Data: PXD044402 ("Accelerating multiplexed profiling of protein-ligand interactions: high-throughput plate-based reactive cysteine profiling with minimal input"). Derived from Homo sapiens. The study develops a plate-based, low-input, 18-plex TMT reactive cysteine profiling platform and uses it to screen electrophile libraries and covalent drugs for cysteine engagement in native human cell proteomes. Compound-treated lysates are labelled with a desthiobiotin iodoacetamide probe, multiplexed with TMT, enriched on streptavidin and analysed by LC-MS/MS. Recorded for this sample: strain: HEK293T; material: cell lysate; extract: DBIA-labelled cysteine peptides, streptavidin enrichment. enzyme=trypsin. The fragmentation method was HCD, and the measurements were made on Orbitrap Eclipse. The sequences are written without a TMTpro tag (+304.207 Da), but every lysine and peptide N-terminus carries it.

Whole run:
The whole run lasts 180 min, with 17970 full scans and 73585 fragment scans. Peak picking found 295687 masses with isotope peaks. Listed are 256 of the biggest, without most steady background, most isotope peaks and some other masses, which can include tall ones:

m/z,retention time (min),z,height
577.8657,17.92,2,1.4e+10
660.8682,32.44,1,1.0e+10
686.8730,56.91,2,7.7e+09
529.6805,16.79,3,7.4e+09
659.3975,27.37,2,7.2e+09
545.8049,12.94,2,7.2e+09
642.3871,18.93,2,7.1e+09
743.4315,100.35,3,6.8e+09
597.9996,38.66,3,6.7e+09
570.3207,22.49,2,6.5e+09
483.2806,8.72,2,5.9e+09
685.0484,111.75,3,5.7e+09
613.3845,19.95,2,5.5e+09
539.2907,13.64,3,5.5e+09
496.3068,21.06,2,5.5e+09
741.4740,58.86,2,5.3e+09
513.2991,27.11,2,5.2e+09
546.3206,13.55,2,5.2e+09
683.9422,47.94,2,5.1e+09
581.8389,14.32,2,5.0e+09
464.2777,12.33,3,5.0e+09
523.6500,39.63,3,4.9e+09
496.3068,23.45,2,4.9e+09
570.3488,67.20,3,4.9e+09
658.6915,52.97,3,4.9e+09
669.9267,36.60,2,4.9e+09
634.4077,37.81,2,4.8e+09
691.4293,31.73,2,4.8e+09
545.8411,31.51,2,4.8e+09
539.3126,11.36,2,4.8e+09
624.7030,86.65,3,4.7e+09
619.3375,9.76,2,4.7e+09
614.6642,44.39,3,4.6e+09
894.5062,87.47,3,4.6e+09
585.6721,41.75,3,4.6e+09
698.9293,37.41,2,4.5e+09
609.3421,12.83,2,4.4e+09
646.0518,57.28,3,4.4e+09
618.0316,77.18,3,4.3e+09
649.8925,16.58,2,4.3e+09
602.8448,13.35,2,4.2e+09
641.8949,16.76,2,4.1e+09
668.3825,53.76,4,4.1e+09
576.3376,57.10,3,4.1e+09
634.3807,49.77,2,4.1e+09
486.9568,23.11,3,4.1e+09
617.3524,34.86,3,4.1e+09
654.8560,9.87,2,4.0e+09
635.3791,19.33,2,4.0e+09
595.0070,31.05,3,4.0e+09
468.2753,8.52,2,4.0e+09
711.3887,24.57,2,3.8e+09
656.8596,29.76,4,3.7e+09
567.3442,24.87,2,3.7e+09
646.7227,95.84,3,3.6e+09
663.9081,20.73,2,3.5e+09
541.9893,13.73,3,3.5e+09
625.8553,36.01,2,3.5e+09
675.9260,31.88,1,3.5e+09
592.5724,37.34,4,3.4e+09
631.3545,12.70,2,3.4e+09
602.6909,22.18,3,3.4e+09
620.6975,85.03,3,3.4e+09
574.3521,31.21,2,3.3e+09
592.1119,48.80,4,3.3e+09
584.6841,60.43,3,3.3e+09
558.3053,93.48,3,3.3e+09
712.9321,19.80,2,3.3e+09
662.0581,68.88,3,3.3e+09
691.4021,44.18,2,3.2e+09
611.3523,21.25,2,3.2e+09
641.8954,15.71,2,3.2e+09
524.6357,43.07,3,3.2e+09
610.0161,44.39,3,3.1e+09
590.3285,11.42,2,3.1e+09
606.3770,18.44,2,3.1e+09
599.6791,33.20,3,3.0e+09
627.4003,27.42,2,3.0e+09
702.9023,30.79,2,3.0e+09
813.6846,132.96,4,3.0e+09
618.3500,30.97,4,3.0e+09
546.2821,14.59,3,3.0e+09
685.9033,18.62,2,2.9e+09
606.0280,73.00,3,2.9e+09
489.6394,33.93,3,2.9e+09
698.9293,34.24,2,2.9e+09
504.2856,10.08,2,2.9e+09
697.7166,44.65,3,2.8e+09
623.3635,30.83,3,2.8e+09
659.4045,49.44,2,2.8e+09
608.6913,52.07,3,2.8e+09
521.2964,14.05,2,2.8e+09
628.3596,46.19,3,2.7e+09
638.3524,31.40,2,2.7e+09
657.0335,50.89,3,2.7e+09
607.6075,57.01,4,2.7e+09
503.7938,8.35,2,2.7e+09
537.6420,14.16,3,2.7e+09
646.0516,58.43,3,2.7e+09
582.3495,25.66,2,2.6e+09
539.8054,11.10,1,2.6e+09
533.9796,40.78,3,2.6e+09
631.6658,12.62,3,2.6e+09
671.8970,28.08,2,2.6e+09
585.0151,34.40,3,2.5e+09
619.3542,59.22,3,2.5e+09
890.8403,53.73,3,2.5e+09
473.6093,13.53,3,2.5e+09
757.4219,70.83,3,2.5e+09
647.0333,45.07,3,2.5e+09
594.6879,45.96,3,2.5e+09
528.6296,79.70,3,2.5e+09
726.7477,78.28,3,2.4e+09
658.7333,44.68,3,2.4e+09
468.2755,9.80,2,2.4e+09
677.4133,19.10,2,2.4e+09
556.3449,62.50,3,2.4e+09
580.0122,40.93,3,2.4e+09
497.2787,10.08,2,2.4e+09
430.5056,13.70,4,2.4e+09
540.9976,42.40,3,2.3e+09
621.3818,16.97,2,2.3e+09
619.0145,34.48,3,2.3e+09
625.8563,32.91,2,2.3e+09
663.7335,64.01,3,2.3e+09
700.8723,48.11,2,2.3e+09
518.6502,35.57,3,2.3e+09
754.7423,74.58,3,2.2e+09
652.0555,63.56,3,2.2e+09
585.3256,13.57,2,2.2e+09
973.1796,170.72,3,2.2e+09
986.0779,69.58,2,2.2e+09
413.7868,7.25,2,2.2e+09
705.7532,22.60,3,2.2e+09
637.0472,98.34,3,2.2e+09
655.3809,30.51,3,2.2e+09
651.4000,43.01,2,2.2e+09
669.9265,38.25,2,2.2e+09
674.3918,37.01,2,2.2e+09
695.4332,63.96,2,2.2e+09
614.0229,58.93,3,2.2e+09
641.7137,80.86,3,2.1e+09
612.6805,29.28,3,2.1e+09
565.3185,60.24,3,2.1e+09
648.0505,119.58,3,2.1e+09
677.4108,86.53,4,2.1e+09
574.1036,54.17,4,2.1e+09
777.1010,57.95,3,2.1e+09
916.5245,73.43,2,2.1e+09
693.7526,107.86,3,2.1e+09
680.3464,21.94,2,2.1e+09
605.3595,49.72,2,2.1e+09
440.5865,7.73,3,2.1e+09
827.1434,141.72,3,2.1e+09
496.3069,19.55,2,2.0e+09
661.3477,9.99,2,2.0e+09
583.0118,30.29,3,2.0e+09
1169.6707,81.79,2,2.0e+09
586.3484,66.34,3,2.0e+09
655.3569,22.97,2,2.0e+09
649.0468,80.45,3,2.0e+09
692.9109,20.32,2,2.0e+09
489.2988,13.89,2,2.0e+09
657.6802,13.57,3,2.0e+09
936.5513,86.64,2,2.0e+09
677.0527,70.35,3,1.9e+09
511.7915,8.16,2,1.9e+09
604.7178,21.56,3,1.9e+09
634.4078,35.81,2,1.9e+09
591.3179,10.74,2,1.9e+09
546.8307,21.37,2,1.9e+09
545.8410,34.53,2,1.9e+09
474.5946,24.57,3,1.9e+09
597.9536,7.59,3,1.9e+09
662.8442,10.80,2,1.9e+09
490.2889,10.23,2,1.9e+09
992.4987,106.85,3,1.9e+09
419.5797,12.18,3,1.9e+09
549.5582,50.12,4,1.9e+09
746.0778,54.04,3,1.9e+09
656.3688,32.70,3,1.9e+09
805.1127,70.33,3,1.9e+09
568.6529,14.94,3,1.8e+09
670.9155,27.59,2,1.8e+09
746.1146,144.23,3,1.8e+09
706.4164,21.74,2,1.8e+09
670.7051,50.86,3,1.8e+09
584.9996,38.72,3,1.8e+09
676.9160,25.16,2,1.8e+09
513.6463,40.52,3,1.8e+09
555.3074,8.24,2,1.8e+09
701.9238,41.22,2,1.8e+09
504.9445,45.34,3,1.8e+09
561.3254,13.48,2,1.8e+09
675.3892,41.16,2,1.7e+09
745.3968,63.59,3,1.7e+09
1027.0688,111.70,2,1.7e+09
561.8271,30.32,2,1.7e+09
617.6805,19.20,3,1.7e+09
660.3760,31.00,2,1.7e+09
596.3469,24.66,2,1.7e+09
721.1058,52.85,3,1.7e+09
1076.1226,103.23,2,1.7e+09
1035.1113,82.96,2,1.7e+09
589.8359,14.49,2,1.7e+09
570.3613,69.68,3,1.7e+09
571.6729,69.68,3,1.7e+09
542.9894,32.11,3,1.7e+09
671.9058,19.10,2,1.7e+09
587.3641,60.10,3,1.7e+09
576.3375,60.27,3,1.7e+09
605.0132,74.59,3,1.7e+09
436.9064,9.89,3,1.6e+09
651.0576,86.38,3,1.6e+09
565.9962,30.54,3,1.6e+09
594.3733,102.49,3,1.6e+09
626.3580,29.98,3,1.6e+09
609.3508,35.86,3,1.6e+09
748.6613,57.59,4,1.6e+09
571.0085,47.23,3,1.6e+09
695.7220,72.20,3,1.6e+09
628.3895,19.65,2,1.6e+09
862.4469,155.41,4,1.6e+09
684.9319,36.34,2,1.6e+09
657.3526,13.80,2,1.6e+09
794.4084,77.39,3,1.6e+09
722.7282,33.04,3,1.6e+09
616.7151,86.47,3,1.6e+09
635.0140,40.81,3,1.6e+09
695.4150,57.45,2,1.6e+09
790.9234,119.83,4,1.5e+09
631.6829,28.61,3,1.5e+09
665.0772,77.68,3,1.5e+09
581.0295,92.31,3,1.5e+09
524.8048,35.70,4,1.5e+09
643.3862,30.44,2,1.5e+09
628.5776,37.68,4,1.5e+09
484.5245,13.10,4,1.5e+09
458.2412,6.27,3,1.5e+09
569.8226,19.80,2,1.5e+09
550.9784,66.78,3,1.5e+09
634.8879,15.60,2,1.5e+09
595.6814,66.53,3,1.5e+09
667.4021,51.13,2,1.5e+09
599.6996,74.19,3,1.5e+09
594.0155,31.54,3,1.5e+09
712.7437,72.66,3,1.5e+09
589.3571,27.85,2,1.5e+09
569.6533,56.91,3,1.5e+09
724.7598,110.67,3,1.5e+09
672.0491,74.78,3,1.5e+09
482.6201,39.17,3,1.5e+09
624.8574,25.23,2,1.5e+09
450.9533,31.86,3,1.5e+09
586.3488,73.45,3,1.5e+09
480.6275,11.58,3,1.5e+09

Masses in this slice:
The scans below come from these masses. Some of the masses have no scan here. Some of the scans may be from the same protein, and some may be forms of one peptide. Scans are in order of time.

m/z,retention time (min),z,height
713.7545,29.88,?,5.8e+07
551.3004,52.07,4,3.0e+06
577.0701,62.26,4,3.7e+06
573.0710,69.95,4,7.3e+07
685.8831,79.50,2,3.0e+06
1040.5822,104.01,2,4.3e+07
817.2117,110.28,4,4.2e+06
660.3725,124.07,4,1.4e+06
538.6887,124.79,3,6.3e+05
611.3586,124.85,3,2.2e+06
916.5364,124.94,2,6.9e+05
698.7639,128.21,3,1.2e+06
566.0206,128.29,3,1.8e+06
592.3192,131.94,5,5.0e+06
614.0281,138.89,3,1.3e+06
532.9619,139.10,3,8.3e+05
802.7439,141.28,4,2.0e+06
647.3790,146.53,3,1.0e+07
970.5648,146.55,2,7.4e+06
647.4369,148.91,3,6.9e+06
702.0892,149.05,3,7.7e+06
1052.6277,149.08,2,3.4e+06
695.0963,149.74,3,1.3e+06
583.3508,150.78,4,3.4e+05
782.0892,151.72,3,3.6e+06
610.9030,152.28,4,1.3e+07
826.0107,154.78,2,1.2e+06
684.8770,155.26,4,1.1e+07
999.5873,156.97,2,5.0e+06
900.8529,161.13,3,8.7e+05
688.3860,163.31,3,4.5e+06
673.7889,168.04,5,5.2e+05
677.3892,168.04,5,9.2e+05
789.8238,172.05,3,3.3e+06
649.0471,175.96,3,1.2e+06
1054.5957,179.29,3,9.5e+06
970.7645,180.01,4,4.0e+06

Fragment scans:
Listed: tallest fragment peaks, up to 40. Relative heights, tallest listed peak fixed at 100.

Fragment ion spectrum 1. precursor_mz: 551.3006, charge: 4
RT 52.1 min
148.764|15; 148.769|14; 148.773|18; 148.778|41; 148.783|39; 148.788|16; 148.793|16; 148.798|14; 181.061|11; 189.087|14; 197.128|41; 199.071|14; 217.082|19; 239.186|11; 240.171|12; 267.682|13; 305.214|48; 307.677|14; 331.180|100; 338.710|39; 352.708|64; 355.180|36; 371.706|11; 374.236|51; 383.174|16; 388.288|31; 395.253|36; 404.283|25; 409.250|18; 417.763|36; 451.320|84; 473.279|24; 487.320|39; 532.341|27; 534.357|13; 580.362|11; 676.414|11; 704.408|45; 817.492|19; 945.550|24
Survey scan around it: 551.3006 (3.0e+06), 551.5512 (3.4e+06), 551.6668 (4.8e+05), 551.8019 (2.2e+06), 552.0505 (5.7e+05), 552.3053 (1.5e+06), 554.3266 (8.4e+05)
Assigned peaks: nothing assigned
Peptide: no confident match

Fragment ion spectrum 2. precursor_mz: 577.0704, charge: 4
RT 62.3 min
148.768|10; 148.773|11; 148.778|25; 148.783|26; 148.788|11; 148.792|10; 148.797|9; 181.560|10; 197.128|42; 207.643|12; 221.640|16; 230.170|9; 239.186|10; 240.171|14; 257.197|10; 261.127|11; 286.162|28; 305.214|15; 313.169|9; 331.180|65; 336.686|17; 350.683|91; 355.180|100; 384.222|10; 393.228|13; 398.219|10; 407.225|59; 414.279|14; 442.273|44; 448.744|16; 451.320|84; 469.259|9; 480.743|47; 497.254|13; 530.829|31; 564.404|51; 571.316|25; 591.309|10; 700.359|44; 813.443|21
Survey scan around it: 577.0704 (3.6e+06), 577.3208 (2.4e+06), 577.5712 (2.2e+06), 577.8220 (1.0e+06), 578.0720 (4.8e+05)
Assigned peaks:
y4	442.273
y4^2	221.640
y5 +E	571.316
y5^2	286.162
y6^2 +T	336.686
y7^2 +L	393.228
y7-H2O^2	384.222
intact tag	305.214
Peptide: GNM(+15.99)RAQQSAVRLTEIGPR selected as M+1 [possible, 60%]; else MRSVGHENPGSRELK [unlikely, 10%]; else anything else [unlikely, 30%]
Another sequence also explains some of the peaks.

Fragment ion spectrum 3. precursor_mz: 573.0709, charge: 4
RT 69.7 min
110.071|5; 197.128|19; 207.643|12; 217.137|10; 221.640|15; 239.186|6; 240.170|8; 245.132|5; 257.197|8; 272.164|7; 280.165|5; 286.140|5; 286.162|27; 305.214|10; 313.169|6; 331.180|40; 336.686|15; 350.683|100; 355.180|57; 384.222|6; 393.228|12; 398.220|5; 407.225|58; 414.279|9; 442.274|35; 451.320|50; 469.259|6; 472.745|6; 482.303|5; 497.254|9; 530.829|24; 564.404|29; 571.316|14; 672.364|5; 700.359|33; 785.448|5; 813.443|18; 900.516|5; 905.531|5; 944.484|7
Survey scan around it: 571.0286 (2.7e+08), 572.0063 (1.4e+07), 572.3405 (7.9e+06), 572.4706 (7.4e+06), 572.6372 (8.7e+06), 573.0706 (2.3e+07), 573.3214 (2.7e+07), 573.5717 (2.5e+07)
Assigned peaks:
y4	442.274
y4^2	221.640
y5 +E	571.316
y5^2	286.162
y6 +T	672.364
y6^2	336.686
y7 +L	785.448
y7^2	393.228
y7-H2O^2	384.222
intact tag	305.214
Peptide: GNMRAQQSAVRLTEIGPR selected as M+1 [likely, 80%]; else anything else [unlikely, 20%]

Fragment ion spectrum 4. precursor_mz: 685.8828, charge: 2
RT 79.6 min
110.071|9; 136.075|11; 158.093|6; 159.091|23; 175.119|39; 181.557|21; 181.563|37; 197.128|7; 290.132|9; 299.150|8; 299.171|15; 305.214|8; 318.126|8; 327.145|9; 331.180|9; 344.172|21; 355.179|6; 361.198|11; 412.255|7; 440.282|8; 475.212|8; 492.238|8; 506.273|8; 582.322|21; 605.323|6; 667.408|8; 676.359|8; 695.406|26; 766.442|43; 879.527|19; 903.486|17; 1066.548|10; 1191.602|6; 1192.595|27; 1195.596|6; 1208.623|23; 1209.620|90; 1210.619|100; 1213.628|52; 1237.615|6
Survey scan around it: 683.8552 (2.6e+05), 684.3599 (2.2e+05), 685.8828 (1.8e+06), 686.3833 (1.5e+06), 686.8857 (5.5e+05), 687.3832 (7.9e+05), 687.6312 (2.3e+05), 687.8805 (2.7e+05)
Assigned peaks:
y1 +R	175.119
y2 +W	361.198
y3 +M	492.238
y4 +L	605.323
y5 +A	676.359
y8 +GGI	903.486
b3 +YGG	582.322
b4 +I	695.406
b5 +A	766.442
b6 +L	879.527
y1-NH3	158.093
y2-NH3	344.172
y3-NH3	475.212
a1	440.282
a4	667.408
internal-GGIA	299.171
immonium Y	136.075
immonium W	159.091
intact tag	305.214
Peptide: YGGIALMWR [confident, 99%]

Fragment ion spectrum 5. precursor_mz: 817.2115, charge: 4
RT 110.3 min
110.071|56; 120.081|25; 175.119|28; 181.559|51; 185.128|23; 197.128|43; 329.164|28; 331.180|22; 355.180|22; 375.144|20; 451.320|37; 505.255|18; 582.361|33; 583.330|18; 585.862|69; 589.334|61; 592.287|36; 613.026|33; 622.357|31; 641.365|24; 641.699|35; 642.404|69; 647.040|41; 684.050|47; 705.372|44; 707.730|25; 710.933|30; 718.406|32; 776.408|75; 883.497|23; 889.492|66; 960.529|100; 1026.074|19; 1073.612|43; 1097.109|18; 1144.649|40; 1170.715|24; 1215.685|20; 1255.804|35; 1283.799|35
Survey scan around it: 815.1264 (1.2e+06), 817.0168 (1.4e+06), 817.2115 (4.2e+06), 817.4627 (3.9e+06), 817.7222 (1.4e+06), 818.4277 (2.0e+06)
Assigned peaks: nothing assigned
Peptide: not identified

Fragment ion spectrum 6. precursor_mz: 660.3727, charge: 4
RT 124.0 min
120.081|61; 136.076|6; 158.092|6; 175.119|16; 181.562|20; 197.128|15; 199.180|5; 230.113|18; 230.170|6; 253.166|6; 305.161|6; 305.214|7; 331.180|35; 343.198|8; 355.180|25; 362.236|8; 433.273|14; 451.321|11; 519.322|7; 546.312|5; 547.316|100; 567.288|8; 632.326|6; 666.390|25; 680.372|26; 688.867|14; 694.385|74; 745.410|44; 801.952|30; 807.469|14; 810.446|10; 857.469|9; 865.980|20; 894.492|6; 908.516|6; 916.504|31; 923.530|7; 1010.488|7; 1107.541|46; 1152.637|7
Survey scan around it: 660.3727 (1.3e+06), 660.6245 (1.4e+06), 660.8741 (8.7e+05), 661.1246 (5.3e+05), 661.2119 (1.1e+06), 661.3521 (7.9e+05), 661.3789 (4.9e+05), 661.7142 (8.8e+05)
Assigned peaks:
y1 +R	175.119
y5	567.288
y6 +L	680.372
y10	1010.488
y11 +P	1107.541
y12^2 +R	632.326
y13^2 +L	688.867
y14^2 +L	745.410
y15^2 +I	801.952
y16^2 +Q	865.980
y17^2 +T	916.504
b1 +G	362.236
b2 +A	433.273
b3 +N	547.316
b4 +F	694.385
b5 +L	807.469
b6 +T	908.516
y1-NH3	158.092
y2-NH3	305.161
y16-NH3^2	857.469
a3	519.322
a4	666.390
internal-TQ	230.113
internal-LTQ	343.198
immonium F	120.081
intact tag	305.214
Peptide: GANFLTQILLRPGASDLTGSFR [confident, 99%]

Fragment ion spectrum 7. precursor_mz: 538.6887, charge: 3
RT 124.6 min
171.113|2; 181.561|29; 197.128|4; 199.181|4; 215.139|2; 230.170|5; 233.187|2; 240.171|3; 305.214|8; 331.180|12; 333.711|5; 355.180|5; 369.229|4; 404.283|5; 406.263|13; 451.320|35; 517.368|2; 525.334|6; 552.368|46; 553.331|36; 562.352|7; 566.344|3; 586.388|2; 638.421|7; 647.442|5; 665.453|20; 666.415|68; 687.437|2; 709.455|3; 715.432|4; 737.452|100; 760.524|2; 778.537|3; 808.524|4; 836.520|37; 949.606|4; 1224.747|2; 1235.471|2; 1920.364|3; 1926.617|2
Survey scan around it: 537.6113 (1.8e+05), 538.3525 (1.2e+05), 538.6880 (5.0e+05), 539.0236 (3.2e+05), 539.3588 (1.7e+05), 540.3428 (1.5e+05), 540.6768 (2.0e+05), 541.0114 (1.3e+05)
Assigned peaks:
y1 +K	451.320
y2 +T	552.368
y3 +L	665.453
y4 +L	778.537
b1 +T	406.263
b2 +F	553.331
b3 +I	666.415
b4 +A	737.452
b5 +V	836.520
b6 +L	949.606
y3-H2O	647.442
y4-H2O	760.524
a2	525.334
a3	638.421
a4	709.455
a5	808.524
internal-AV	171.113
internal-LT-H2O	197.128
internal-LT	215.139
intact tag	305.214
Peptide: TFIAVLLTK [confident, 99%]

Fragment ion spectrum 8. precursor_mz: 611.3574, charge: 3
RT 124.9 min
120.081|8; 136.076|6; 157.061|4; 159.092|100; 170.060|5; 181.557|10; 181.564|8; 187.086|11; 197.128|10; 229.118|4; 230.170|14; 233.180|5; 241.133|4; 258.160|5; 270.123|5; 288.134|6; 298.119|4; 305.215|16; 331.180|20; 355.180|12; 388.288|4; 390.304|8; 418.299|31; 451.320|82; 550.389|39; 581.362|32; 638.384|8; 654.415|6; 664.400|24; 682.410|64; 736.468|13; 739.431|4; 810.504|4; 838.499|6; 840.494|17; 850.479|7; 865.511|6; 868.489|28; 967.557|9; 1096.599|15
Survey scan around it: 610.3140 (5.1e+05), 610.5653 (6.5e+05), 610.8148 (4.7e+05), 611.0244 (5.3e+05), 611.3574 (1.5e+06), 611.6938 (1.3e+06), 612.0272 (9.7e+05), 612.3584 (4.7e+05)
Assigned peaks:
y1 +K	451.320
y2 +V	550.389
y3 +W	736.468
y4 +E	865.511
b1 +L	418.299
b2 +Y	581.362
b3 +T	682.410
b4 +W	868.489
b5 +V	967.557
b6 +E	1096.599
b3-H2O	664.400
b4-H2O	850.479
a1	390.304
a3	654.415
a4	840.494
internal-VE	229.118
internal-TW-H2O	270.123
internal-TW	288.134
immonium Y	136.076
immonium W	159.092
intact tag	305.215
Peptide: LYTWVEWVK [probable, 95%]

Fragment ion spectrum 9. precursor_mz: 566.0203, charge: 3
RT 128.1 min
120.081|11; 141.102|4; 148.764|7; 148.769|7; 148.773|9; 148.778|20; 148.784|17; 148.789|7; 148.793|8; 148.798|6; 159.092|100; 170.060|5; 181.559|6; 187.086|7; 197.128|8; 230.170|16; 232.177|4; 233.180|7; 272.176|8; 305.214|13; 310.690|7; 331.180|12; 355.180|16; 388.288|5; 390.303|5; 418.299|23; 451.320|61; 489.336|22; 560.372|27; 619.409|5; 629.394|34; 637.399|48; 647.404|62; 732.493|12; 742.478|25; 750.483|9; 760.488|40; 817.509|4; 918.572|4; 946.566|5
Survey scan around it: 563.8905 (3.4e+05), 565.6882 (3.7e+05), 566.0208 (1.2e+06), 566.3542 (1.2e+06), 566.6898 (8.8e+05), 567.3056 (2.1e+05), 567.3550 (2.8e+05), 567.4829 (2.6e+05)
Assigned peaks:
y1 +K	451.320
y2 +W	637.399
y3 +L	750.483
b1 +L	418.299
b2 +A	489.336
b3 +A	560.372
b4 +S	647.404
b5 +L	760.488
b6 +W	946.566
y2-NH3^2	310.690
b4-H2O	629.394
b5-H2O	742.478
a1	390.303
a4	619.409
a5	732.493
a6	918.572
immonium W	159.092
intact tag	305.214
Peptide: LAASLWLWK [confident, 99%]

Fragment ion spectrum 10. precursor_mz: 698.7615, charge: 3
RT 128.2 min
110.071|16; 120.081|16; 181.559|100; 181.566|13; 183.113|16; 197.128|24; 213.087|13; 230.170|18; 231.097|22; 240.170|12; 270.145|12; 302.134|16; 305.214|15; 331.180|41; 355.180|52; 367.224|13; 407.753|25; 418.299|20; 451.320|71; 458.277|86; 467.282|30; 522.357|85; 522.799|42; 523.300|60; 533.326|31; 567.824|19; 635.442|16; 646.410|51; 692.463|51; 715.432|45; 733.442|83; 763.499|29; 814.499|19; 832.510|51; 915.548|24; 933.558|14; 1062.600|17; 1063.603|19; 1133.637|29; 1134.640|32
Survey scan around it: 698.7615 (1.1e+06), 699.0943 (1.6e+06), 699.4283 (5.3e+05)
Assigned peaks:
y1 +K	451.320
y2 +A	522.357
y3 +I	635.442
y4 +G	692.463
y5 +A	763.499
b1 +L	418.299
b2 +D	533.326
b3 +L	646.410
b4 +S	733.442
b5 +V	832.510
b6 +T	933.558
b7 +E	1062.600
b8 +A	1133.637
b4-H2O	715.432
b5-H2O	814.499
b6-H2O	915.548
internal-TE-H2O	213.087
internal-TE	231.097
internal-TEA	302.134
intact tag	305.214
b7+i	1063.603
b8+i	1134.640
Peptide: LDLSVTEAVVAGIAK [confident, 99%]

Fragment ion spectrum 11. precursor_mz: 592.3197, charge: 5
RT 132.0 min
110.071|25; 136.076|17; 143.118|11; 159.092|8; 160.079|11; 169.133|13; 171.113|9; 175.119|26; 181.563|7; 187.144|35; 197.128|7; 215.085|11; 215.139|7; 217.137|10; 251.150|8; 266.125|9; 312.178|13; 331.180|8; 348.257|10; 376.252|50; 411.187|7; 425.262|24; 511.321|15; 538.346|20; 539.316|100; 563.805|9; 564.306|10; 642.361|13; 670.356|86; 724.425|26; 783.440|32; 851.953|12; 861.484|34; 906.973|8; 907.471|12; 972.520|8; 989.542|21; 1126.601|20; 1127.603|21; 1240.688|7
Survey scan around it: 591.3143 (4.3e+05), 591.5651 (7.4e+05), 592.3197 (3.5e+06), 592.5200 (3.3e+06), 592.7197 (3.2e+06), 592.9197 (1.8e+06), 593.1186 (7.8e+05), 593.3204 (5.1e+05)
Assigned peaks:
y1 +R	175.119
y2 +H	312.178
y3 +L	425.262
y4 +I	538.346
y5 +W	724.425
y6 +H	861.484
y7 +Q	989.542
y8 +H	1126.601
y8^2	563.805
b1 +A	376.252
b2 +Y	539.316
b3 +M	670.356
b4 +L	783.440
y7-NH3	972.520
y14-NH3^2	906.973
a1	348.257
a2	511.321
a3	642.361
internal-GL-CO	143.118
internal-GL	171.113
internal-TL-CO	187.144
internal-TL-H2O	197.128
internal-TL	215.139
internal-LH	251.150
internal-HQ	266.125
immonium H	110.071
immonium Y	136.076
immonium W	159.092
y8^2+i	564.306
y14-NH3^2+i	907.471
y8+i	1127.603
Peptide: AYMLMTLQGLEYLHQHWILHR [confident, 99%]

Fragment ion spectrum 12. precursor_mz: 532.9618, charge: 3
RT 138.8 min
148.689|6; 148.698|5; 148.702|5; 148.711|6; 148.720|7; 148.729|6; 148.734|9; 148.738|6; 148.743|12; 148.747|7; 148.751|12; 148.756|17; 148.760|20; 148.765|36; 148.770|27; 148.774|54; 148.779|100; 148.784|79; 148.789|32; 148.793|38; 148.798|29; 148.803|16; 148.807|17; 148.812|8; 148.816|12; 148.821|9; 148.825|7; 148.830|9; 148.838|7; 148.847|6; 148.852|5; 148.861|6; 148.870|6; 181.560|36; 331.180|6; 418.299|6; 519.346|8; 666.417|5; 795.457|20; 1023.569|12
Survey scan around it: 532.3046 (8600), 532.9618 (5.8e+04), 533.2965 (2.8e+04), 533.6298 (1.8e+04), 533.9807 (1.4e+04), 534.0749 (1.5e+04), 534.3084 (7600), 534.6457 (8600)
Assigned peaks:
b1 +L	418.299
b2 +T	519.346
b3 +F	666.417
b4 +E	795.457
b6 +VE	1023.569
Peptide: LTFEVELVDID [probable, 90%]

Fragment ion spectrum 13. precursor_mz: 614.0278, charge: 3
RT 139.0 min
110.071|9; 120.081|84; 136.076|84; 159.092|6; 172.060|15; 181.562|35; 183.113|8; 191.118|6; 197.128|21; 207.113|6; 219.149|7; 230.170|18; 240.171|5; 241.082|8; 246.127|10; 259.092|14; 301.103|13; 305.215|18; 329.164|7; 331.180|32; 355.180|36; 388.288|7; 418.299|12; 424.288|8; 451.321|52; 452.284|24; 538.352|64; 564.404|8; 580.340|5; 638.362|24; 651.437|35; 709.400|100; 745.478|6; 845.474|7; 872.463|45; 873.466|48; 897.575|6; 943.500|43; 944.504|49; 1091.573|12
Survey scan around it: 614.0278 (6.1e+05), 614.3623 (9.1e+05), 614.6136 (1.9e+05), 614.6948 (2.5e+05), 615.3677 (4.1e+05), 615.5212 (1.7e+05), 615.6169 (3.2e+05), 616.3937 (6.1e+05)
Assigned peaks:
y1 +K	451.321
y2 +S	538.352
y3 +L	651.437
y5 +FV	897.575
b1 +F	452.284
b2 +W	638.362
b3 +A	709.400
b4 +Y	872.463
b5 +A	943.500
a1	424.288
immonium F	120.081
immonium Y	136.076
immonium W	159.092
intact tag	305.215
b4+i	873.466
b5+i	944.504
Peptide: FWAYAFVLSK [confident, 99%]

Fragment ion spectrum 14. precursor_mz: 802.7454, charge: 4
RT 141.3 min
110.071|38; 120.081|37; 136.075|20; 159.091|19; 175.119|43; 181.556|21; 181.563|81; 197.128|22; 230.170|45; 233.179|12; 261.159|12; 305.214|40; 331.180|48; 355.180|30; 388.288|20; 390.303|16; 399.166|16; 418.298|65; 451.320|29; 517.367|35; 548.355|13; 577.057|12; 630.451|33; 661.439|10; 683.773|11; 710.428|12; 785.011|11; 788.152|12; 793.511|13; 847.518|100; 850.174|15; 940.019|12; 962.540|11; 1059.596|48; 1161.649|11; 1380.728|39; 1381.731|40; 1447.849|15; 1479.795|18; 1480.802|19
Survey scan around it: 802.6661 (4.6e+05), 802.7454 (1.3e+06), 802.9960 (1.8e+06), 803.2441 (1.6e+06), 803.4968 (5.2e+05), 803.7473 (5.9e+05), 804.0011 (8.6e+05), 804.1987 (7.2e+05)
Assigned peaks:
y1 +R	175.119
y4 +FLL	548.355
y5 +I	661.439
y6 +W	847.518
y7 +D	962.540
y8 +P	1059.596
y11 +GYT	1380.728
y12 +V	1479.795
b1 +I	418.298
b2 +V	517.367
b3 +L	630.451
b4 +Y	793.511
b7^3 +AKK	577.057
a1	390.303
internal-IF	261.159
internal-PDW	399.166
immonium F	120.081
immonium Y	136.075
immonium W	159.091
intact tag	305.214
y11+i	1381.731
y12+i	1480.802
Peptide: IVLYAKKVGYTPDWIFLLR [confident, 99%]

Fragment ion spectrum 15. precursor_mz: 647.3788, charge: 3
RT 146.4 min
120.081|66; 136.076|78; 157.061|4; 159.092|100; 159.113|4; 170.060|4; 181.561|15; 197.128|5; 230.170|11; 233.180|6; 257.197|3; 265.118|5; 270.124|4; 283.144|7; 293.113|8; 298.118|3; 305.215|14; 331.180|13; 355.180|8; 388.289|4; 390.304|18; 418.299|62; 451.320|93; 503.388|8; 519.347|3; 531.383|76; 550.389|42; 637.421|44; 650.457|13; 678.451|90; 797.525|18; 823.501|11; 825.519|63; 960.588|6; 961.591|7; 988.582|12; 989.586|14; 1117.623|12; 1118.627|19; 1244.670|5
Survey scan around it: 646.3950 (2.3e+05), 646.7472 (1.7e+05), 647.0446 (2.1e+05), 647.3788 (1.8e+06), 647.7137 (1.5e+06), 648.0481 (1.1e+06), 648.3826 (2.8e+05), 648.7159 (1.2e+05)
Assigned peaks:
y1 +K	451.320
y2 +V	550.389
y3 +S	637.421
y4 +W	823.501
b1 +L	418.299
b2 +I	531.383
b3 +F	678.451
b4 +F	825.519
b5 +Y	988.582
b6 +E	1117.623
y7-H2O	1244.670
a1	390.304
a2	503.388
a3	650.457
a4	797.525
a5	960.588
internal-YE-CO	265.118
internal-YE	293.113
immonium F	120.081
immonium Y	136.076
immonium W	159.092
intact tag	305.215
a5+i	961.591
b5+i	989.586
Peptide: LIFFYEWSVK [confident, 99%]

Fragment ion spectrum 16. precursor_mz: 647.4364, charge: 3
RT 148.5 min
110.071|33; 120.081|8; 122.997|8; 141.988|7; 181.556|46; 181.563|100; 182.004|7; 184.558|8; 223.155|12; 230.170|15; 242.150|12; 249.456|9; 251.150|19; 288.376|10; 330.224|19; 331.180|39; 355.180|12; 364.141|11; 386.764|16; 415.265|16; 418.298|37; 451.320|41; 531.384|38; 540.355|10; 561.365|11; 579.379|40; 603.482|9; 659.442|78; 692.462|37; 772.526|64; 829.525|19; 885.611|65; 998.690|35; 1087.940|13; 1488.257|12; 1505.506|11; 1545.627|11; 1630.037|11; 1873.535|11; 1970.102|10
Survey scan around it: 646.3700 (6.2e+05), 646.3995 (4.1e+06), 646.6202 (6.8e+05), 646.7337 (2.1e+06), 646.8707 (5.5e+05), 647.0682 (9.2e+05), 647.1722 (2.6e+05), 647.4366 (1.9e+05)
Assigned peaks:
y1 +K	451.320
y2 +Q	579.379
y3 +L	692.462
y4 +H	829.525
y4^2	415.265
b1 +L	418.298
b2 +I	531.384
b3 +Q	659.442
b4 +L	772.526
b5 +L	885.611
b6 +L	998.690
y2-H2O	561.365
internal-LH-CO	223.155
internal-IQ	242.150
internal-LH	251.150
immonium H	110.071
Peptide: LIQLLLLHLQK [confident, 99%]

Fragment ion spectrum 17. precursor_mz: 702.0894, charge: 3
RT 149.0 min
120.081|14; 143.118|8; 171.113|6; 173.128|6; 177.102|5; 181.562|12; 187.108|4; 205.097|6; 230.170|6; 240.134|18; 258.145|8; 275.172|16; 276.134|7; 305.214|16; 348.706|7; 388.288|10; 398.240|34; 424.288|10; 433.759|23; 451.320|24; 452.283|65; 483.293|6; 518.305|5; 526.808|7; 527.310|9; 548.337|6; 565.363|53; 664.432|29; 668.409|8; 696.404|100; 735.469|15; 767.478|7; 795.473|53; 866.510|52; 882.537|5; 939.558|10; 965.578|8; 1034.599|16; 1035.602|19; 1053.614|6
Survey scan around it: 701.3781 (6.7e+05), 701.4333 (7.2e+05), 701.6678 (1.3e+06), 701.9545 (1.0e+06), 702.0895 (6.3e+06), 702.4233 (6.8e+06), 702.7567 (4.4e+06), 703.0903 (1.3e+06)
Assigned peaks:
y1 +K	451.320
y2 +N	565.363
y3 +V	664.432
y4 +A	735.469
y5 +F	882.537
y6 +G	939.558
b1 +F	452.283
b3 +PF	696.404
b4 +V	795.473
b5 +A	866.510
b6 +V	965.578
y2-NH3	548.337
b7-H2O	1034.599
a1	424.288
a3	668.409
a4	767.478
internal-VA-CO	143.118
internal-VA	171.113
internal-GF-CO	177.102
internal-VS	187.108
internal-GF	205.097
internal-AVS-H2O	240.134
internal-AVS	258.145
internal-GFA	276.134
immonium F	120.081
intact tag	305.214
b7-H2O+i	1035.602
Peptide: FPFVAVSIGFAVNK [confident, 99%]

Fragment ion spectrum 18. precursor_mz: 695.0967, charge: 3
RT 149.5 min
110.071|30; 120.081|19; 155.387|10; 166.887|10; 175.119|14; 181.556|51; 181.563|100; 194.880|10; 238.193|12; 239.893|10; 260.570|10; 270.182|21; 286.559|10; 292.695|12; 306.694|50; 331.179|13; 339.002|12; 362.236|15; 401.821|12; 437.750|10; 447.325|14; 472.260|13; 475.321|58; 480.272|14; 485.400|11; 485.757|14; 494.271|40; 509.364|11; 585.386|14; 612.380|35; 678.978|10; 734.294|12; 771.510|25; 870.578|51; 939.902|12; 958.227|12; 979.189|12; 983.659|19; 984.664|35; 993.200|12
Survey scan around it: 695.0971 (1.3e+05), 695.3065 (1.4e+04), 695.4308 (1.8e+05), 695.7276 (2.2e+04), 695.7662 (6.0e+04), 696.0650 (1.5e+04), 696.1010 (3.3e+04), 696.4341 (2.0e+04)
Assigned peaks:
y1 +R	175.119
y7	771.510
y8 +V	870.578
y9 +I	983.659
b1 +G	362.236
b2 +L	475.321
b3 +H	612.380
b3^2	306.694
b6^2 +FNN	494.271
y5-NH3^2	292.695
b6-NH3^2	485.757
a2	447.325
internal-IVG	270.182
immonium H	110.071
immonium F	120.081
Peptide: GLHFNNLIVGLVLLTR [confident, 99%]

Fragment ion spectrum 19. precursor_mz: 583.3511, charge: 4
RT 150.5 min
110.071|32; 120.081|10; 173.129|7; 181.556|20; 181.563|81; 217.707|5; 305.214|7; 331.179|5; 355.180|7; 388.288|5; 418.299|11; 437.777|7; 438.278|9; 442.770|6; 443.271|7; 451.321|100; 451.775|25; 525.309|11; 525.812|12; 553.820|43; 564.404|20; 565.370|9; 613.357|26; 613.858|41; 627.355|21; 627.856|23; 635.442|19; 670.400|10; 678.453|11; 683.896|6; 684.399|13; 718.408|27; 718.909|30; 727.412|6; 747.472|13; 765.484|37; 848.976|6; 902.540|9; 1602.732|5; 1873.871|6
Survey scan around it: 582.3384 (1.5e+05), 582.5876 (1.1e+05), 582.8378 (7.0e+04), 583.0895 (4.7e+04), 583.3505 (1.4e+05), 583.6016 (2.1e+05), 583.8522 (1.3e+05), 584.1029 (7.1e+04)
Assigned peaks:
y1 +K	451.321
y2 +L	564.404
y3 +A	635.442
b1 +L	418.299
b2 +F	565.370
b3 +L	678.453
b4 +S	765.484
b5 +H	902.540
b5^2	451.775
b6^2 +F	525.309
b7^2 +G	553.820
b8^2 +F	627.355
b9^2 +L	683.896
b10^2 +S	727.412
b4-H2O	747.472
b5-H2O^2	442.770
b10-H2O^2	718.408
immonium H	110.071
immonium F	120.081
intact tag	305.214
b6^2+i	525.812
b8^2+i	627.856
b10-H2O^2+i	718.909
Peptide: LFLSHFGFLSLEALK [confident, 99%]

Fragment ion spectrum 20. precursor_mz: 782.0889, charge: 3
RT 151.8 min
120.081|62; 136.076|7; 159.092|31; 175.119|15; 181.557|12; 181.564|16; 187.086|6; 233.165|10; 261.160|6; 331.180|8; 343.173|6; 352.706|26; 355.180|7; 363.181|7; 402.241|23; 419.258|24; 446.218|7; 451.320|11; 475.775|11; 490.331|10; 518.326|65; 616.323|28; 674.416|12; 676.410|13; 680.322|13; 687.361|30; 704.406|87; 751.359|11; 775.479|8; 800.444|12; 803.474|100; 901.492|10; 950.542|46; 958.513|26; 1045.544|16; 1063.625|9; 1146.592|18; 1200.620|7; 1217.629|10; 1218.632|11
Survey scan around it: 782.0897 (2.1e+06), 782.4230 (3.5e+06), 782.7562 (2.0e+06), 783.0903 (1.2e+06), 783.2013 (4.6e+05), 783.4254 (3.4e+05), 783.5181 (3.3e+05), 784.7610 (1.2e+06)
Assigned peaks:
y1 +R	175.119
y3 +GM	363.181
y6 +GIM(+15.99)	680.322
y7 +A	751.359
b1 +N	419.258
b2 +V	518.326
b3 +W	704.406
b4 +V	803.474
b5 +F	950.542
b6 +L	1063.625
y4-CH4SO	446.218
y6-CH4SO	616.323
y7-CH4SO	687.361
y8-CH4SO	800.444
y9-CH4SO	901.492
y10-CH4SO	958.513
y11-CH4SO	1045.544
y12-CH4SO	1146.592
y13-CH4SO	1217.629
a2	490.331
a3	676.410
a4	775.479
internal-FL-CO	233.165
internal-FL	261.160
immonium F	120.081
immonium W	159.092
y13-CH4SO+i	1218.632
Peptide: NVWVFLATSGTLAGIM(+15.99)GMR [probable, 90%]; else NVWVFLATSGTLAGIMGM(+15.99)R [unlikely, 5%]
Localization is not certain.

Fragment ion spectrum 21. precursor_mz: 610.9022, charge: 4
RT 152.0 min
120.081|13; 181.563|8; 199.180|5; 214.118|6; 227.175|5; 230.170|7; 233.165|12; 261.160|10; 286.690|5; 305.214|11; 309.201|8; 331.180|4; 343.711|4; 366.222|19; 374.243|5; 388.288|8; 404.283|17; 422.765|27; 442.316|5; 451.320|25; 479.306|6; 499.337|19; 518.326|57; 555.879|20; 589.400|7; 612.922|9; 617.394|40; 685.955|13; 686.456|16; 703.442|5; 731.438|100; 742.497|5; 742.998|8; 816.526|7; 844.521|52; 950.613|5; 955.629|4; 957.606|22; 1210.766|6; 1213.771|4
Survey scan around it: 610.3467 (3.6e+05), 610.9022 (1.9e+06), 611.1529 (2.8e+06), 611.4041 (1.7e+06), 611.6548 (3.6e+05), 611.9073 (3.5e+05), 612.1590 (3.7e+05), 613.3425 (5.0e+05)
Assigned peaks:
y1 +K	451.320
y2^2 +K	442.316
y3^2 +N	499.337
y4^2 +L	555.879
y6^2 +FL	685.955
y7^2 +I	742.497
b1 +V	404.283
b2 +N	518.326
b3 +V	617.394
b4 +N	731.438
b5 +L	844.521
b6 +L	957.606
a3	589.400
a4	703.442
a5	816.526
internal-LL-CO	199.180
internal-NV	214.118
internal-LL	227.175
internal-IF-CO	233.165
internal-IF	261.160
internal-LIF	374.243
immonium F	120.081
intact tag	305.214
y6^2+i	686.456
y7^2+i	742.998
Peptide: VNVNLLIFLLNKK [confident, 99%]

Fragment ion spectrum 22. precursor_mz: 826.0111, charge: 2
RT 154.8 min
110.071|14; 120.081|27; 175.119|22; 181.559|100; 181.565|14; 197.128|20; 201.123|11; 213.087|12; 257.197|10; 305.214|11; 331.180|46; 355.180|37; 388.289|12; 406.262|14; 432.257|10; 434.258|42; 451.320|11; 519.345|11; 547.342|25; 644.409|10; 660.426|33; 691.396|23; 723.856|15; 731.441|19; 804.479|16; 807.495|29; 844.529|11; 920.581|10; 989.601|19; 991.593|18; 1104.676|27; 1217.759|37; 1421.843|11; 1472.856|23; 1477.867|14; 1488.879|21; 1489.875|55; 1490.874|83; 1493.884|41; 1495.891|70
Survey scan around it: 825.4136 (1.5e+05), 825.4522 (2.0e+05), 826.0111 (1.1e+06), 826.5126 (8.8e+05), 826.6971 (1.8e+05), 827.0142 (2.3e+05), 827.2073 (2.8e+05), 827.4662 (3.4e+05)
Assigned peaks:
y1 +R	175.119
y4 +SLG	432.257
y6 +LV	644.409
y7 +S	731.441
y8 +L	844.529
y9 +F	991.593
y10 +L	1104.676
y11 +I	1217.759
b1 +E	434.258
b2 +I	547.342
b3 +L	660.426
b4 +F	807.495
b5 +L	920.581
b6-H2O	989.601
a1	406.262
a2	519.345
immonium F	120.081
intact tag	305.214
Peptide: EILFLSLVSLGR [confident, 99%]

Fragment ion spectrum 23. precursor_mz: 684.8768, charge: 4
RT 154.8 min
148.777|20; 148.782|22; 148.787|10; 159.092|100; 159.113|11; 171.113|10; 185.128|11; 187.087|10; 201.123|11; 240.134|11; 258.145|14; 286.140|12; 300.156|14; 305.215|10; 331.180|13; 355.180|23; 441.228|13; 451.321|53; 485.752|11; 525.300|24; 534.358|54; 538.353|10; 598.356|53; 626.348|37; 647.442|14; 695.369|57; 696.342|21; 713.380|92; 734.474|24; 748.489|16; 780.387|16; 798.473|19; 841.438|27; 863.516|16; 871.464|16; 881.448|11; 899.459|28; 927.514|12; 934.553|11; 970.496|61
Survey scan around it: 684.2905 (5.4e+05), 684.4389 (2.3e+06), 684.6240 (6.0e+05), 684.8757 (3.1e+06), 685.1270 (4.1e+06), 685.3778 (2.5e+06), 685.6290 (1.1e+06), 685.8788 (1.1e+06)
Assigned peaks:
y1 +K	451.321
y2 +M(+15.99)	598.356
y4 +SI	798.473
y5 +E	927.514
b2 +GY	525.300
b3 +T	626.348
b4 +S	713.380
b5 +W	899.459
b6 +A	970.496
y2-CH4SO	534.358
y3-CH4SO	647.442
y4-CH4SO	734.474
y5-CH4SO	863.516
y6-CH4SO	934.553
b4-H2O	695.369
b5-H2O	881.448
a5	871.464
internal-IG	171.113
internal-AI	185.128
internal-LS	201.123
internal-GLS-H2O	240.134
internal-GLS	258.145
internal-VAD	286.140
internal-ADL	300.156
immonium W	159.092
intact tag	305.215
Peptide: GYTSWAIGLSVADLAESIM(+15.99)K [probable, 90%]

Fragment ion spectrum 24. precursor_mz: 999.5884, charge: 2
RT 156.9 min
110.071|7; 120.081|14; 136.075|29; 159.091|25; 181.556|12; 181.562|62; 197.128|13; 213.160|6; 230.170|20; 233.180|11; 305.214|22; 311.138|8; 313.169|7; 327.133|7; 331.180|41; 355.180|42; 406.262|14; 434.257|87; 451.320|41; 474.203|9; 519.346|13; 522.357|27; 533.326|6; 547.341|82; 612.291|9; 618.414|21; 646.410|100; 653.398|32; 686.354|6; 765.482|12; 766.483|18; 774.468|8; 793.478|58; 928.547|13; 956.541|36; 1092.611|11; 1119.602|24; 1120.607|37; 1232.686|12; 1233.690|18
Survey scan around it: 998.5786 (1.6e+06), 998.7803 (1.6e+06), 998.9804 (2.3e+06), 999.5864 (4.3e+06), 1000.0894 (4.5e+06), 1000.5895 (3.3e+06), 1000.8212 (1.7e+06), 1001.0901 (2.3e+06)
Assigned peaks:
y1 +K	451.320
y2 +A	522.357
y3 +M	653.398
y4 +I	766.483
b1 +E	434.257
b2 +L	547.341
b3 +V	646.410
b4 +F	793.478
b5 +Y	956.541
b6 +Y	1119.602
b7 +L	1232.686
a1	406.262
a2	519.346
a3	618.414
a4	765.482
a5	928.547
internal-LV	213.160
internal-FY	311.138
internal-YY	327.133
internal-FYY	474.203
immonium F	120.081
immonium Y	136.075
intact tag	305.214
b7+i	1233.690
Peptide: ELVFYYLIMAK [confident, 99%]

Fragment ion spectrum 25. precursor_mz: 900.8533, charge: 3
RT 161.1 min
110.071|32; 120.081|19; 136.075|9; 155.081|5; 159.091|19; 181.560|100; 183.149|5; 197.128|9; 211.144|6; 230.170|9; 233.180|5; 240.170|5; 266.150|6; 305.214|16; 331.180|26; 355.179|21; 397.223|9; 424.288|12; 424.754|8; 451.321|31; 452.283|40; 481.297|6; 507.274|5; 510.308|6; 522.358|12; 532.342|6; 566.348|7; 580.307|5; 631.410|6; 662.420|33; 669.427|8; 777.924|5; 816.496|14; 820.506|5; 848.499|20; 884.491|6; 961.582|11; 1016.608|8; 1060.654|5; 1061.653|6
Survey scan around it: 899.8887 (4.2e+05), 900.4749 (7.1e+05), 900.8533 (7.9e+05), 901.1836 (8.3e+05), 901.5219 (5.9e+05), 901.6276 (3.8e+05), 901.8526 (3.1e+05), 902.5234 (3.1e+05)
Assigned peaks:
y1 +K	451.321
y2 +A	522.358
y3 +F	669.427
y4 +F	816.496
y6 +TV	1016.608
b1 +F	452.283
b3 +PI	662.420
b4 +W	848.499
b5 +I	961.582
b6 +V	1060.654
b13-H2O^2	884.491
a1	424.288
a4	820.506
internal-PI-CO	183.149
internal-PI	211.144
internal-PIW	397.223
internal-PIWI	510.308
immonium H	110.071
immonium F	120.081
immonium W	159.091
intact tag	305.214
b6+i	1061.653
Peptide: FPIWIVGSETHLTVFFAK [confident, 99%]

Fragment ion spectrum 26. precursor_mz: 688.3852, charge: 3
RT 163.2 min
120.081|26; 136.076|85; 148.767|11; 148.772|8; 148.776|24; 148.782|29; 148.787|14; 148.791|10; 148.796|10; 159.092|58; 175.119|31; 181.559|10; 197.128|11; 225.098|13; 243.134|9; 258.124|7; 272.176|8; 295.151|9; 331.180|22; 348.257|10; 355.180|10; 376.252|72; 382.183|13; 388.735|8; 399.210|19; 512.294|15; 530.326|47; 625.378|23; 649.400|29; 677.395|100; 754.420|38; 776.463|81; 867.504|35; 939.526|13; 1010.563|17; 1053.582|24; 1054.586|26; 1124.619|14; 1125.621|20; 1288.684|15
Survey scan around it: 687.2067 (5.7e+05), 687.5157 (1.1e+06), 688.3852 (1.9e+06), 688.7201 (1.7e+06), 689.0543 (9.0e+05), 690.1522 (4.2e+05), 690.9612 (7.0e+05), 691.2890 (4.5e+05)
Assigned peaks:
y1 +R	175.119
y3 +SH	399.210
y4 +I	512.294
y5 +L	625.378
y6 +E	754.420
y7 +L	867.504
y8 +W	1053.582
y9 +A	1124.619
b1 +A	376.252
b3 +PG	530.326
b4 +F	677.395
b5 +V	776.463
b6 +Y	939.526
b7 +A	1010.563
y2-NH3	295.151
y3-NH3	382.183
a1	348.257
a4	649.400
internal-SH	225.098
internal-LE	243.134
internal-AW	258.124
immonium F	120.081
immonium Y	136.076
immonium W	159.092
y8+i	1054.586
Peptide: APGFVYAWLELISHR [confident, 99%]

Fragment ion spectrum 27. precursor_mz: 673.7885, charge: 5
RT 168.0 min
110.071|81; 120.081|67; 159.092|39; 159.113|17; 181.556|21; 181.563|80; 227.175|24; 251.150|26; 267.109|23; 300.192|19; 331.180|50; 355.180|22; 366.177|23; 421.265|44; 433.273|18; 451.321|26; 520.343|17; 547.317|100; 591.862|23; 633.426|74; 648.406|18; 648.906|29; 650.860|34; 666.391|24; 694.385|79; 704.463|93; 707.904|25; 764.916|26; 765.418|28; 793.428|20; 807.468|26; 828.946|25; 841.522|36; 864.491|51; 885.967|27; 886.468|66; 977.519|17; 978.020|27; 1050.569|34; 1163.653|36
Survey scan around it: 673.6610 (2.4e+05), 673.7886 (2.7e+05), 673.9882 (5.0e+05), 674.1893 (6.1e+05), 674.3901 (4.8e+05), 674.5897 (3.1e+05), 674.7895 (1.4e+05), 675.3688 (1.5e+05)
Assigned peaks:
y1 +K	451.321
y2 +S(-18.01)	520.343
y3 +L	633.426
y4 +A	704.463
y5 +H	841.522
y5^2	421.265
y8^2 +LVE	591.862
y9^2 +L	648.406
b2 +AG	433.273
b3 +N	547.317
b4 +F	694.385
b5 +I	807.468
b6 +G	864.491
b7 +W	1050.569
b8 +L	1163.653
b9^2 +H	650.860
b11^2 +ID	764.916
b12^2 +G	793.428
b13^2 +A	828.946
b14^2 +N	885.967
b16-NH3^2	977.519
a4	666.391
internal-LL	227.175
internal-LH	251.150
internal-EH	267.109
internal-LSV	300.192
internal-HID	366.177
immonium H	110.071
immonium F	120.081
immonium W	159.092
y9^2+i	648.906
b11^2+i	765.418
b16-NH3^2+i	978.020
Peptide: AGNFIGWLHIDGANLSVLLVEHALS(-18.01)K [probable, 90%]

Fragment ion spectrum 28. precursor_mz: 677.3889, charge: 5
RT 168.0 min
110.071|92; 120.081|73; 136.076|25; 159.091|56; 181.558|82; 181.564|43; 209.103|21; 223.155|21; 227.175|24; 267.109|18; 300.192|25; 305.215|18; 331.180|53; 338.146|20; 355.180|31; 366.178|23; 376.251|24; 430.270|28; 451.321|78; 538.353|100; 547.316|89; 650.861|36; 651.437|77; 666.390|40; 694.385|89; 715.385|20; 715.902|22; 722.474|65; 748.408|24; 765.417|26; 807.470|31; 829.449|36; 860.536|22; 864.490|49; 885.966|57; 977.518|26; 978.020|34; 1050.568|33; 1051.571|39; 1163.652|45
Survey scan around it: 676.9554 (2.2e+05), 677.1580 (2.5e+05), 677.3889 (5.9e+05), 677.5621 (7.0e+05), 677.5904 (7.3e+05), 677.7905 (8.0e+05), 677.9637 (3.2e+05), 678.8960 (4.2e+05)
Against scan 27, the neutral mass is about 18.00 Da heavier. The peaks in common include that scan's b4, b5, b6, b7, b8, b9^2, b14^2 and y1. Shifted by that mass, divided by the ion's charge: that scan's y2 to 538.353, y3 to 651.437, y4 to 722.474, y5^2 to 430.270.
Assigned peaks:
y1 +K	451.321
y2 +S	538.353
y3 +L	651.437
y4 +A	722.474
y5^2 +H	430.270
b1 +A	376.251
b3 +GN	547.316
b4 +F	694.385
b5 +I	807.470
b6 +G	864.490
b7 +W	1050.568
b8 +L	1163.652
b9^2 +H	650.861
b14^2	885.966
b16-NH3^2	977.518
a4	666.390
internal-HA	209.103
internal-LL	227.175
internal-EH	267.109
internal-LSV	300.192
internal-EHA	338.146
internal-HID	366.178
immonium H	110.071
immonium F	120.081
immonium W	159.091
intact tag	305.215
b16-NH3^2+i	978.020
b7+i	1051.571
Peptide: AGNFIGWLHIDGANLSVLLVEHALSK [confident, 99%]

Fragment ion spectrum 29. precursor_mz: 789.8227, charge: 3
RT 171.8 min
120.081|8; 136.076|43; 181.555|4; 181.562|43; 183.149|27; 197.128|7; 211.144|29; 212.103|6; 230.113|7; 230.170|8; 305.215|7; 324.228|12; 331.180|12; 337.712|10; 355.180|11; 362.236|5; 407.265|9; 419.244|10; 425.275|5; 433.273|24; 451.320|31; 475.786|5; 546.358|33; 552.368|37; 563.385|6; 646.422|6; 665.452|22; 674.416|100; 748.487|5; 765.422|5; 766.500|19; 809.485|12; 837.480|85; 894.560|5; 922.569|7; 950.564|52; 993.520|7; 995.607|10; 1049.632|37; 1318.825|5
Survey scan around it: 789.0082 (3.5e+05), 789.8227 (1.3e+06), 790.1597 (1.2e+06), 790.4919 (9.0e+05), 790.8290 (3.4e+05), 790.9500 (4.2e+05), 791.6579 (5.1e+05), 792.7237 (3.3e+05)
Assigned peaks:
y1 +K	451.320
y2 +T	552.368
y3 +L	665.452
y4 +T	766.500
y5 +Q	894.560
y6 +T	995.607
y9 +PIL	1318.825
b1 +G	362.236
b2 +A	433.273
b3 +L	546.358
b4 +Q	674.416
b5 +Y	837.480
b6 +L	950.564
b7 +V	1049.632
y3-H2O^2	324.228
y4-H2O	748.487
a4	646.422
a5	809.485
a6	922.569
internal-PI-CO	183.149
internal-VP	197.128
internal-PI	211.144
internal-TQ-H2O	212.103
internal-TQ	230.113
internal-PILT	425.275
immonium Y	136.076
intact tag	305.215
Peptide: GALQYLVPILTQTLTK [confident, 99%]

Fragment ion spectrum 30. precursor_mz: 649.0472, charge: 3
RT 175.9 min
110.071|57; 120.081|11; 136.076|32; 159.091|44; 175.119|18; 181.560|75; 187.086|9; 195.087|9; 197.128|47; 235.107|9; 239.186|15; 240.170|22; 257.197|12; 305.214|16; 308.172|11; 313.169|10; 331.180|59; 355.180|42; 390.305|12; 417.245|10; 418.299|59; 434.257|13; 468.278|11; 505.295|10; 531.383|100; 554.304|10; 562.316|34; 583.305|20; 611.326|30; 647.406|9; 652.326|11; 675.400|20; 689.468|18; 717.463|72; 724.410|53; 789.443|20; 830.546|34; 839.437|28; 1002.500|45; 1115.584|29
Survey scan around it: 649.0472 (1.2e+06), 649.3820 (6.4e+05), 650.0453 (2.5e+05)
Assigned peaks:
y1 +R	175.119
y3 +LE	417.245
y4 +H	554.304
y5 +G	611.326
y6 +L	724.410
y7 +D	839.437
y8 +Y	1002.500
y9 +L	1115.584
b1 +L	418.299
b2 +L	531.383
b3 +W	717.463
b4 +L	830.546
a1	390.305
a3	689.468
internal-GH	195.087
internal-LGH	308.172
immonium H	110.071
immonium Y	136.076
immonium W	159.091
intact tag	305.214
Peptide: LLWLLYDLGHLER [confident, 99%]

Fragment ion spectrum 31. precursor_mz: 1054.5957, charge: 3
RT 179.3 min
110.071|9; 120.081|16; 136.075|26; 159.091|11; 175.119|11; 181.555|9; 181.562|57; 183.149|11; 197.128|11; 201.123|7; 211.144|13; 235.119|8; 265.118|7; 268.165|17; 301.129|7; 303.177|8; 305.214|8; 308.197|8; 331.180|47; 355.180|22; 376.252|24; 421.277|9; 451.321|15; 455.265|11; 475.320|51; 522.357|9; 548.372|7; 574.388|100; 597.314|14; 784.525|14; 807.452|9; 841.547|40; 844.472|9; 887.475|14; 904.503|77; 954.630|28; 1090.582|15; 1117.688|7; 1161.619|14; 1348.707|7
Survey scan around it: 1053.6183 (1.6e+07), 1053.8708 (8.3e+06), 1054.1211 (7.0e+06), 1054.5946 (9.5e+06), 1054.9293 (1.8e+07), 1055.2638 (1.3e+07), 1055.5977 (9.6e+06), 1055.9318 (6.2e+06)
Assigned peaks:
y1 +R	175.119
y3 +GA	303.177
y5 +FF	597.314
y7 +PI	807.452
y8 +P	904.503
y9 +W	1090.582
y10 +A	1161.619
b1 +A	376.252
b2 +V	475.320
b3 +V	574.388
b5 +PL	784.525
b6 +G	841.547
b7 +L	954.630
b8 +Y	1117.688
y8-NH3	887.475
internal-PL-CO	183.149
internal-VP	197.128
internal-PL	211.144
internal-YT	265.118
internal-PLG	268.165
internal-NW	301.129
internal-PPI	308.197
internal-AWP	355.180
internal-PPIF	455.265
immonium F	120.081
immonium Y	136.075
immonium W	159.091
intact tag	305.214
Peptide: AVVPLGLYTGQLALNWAWPPIFFGAR [confident, 99%]

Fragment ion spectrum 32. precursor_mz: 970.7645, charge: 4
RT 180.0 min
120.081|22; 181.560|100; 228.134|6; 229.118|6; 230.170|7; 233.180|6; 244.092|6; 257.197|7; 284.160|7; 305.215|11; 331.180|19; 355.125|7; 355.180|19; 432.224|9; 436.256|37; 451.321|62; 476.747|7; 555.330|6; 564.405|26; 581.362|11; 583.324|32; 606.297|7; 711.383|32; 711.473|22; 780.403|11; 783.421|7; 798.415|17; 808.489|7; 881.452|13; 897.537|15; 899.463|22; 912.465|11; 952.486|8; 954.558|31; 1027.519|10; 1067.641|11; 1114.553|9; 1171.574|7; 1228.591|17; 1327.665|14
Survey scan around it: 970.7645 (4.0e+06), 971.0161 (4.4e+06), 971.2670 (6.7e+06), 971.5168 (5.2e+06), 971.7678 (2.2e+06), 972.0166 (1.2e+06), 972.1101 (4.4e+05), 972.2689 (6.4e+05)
Assigned peaks:
y1 +K	451.321
y2 +L	564.405
y3 +F	711.473
y5 +GE	897.537
y6 +G	954.558
y7 +L	1067.641
b1 +M	436.256
b2 +F	583.324
b3 +Q	711.383
b4 +S	798.415
b5 +T	899.463
b7 +AG	1027.519
b8 +S	1114.553
b9 +G	1171.574
b10 +G	1228.591
b11 +V	1327.665
b4-H2O	780.403
b5-H2O	881.452
b6-H2O	952.486
a2	555.330
internal-VQ	228.134
internal-VE	229.118
internal-GGE	244.092
immonium F	120.081
intact tag	305.215
Peptide: MFQSTAGSGGVQEDALMAVSTLVEVLGGEFLK [confident, 99%]

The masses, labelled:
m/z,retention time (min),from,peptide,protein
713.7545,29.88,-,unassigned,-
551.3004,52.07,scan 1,unassigned,-
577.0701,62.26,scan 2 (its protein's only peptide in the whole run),GNM(+15.99)RAQQSAVRLTEIGPR selected as M+1 (uncertain),"PPAN, if the peptide is right (rests on one peptide)"
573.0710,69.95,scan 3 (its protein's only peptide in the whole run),GNMRAQQSAVRLTEIGPR selected as M+1 (uncertain),"PPAN, if the peptide is right (rests on one peptide)"
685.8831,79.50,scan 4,YGGIALMWR,PGD
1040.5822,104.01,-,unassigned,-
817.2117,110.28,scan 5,unassigned,-
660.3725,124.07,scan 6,GANFLTQILLRPGASDLTGSFR,DPM1
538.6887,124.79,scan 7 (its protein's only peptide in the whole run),TFIAVLLTK,DICER1 (rests on one peptide)
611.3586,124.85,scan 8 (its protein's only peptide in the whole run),LYTWVEWVK,LARS1 (rests on one peptide)
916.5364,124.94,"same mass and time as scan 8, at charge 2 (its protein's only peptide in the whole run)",LYTWVEWVK,LARS1 (rests on one peptide)
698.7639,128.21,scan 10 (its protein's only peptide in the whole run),LDLSVTEAVVAGIAK,GART (rests on one peptide)
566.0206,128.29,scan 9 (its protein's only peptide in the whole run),LAASLWLWK,ADNP (rests on one peptide)
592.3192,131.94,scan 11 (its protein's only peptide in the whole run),AYMLMTLQGLEYLHQHWILHR,CDK7 (rests on one peptide)
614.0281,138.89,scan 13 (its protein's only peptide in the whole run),FWAYAFVLSK,ELOVL6 (rests on one peptide)
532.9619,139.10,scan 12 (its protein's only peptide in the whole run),LTFEVELVDID,FKBP3 (rests on one peptide)
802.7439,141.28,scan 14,IVLYAKKVGYTPDWIFLLR,CLTC (or a close relative)
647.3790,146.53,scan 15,LIFFYEWSVK,AHSA1
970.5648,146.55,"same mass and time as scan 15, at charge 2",LIFFYEWSVK,AHSA1
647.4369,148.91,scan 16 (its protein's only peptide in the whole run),LIQLLLLHLQK,INTS5 (rests on one peptide)
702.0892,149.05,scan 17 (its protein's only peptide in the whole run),FPFVAVSIGFAVNK,IMPA1 (rests on one peptide)
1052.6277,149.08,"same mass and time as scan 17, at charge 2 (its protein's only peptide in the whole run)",FPFVAVSIGFAVNK,IMPA1 (rests on one peptide)
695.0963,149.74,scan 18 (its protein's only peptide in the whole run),GLHFNNLIVGLVLLTR,USP32 (rests on one peptide)
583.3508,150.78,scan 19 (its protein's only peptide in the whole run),LFLSHFGFLSLEALK,RALGAPB (rests on one peptide)
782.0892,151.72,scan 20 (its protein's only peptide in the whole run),NVWVFLATSGTLAGIM(+15.99)GMR (site uncertain),TMEM14C (rests on one peptide)
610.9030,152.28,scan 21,VNVNLLIFLLNKK,IQGAP1 (or a close relative)
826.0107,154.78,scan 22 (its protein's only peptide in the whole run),EILFLSLVSLGR,DENND4C (rests on one peptide)
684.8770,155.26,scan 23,GYTSWAIGLSVADLAESIM(+15.99)K,LDHA
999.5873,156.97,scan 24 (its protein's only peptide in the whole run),ELVFYYLIMAK,"A2M of Bos taurus, a contaminant (rests on one peptide)"
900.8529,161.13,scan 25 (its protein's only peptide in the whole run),FPIWIVGSETHLTVFFAK,MINDY3 (rests on one peptide)
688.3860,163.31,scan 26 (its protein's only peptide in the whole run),APGFVYAWLELISHR,CNOT1 (rests on one peptide)
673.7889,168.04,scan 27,AGNFIGWLHIDGANLSVLLVEHALS(-18.01)K,SND1
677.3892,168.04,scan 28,AGNFIGWLHIDGANLSVLLVEHALSK,SND1
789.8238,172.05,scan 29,GALQYLVPILTQTLTK,KPNB1
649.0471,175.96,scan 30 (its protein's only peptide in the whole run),LLWLLYDLGHLER,MEN1 (rests on one peptide)
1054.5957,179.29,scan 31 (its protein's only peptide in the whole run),AVVPLGLYTGQLALNWAWPPIFFGAR,TSPO (rests on one peptide)
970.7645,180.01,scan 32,MFQSTAGSGGVQEDALMAVSTLVEVLGGEFLK,KPNB1

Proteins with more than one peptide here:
- Scans 29 and 32: 2 peptides of Importin subunit beta-1 (KPNB1, Q14974). These scans cover residues 317-332 and 614-645 of its 876 residues.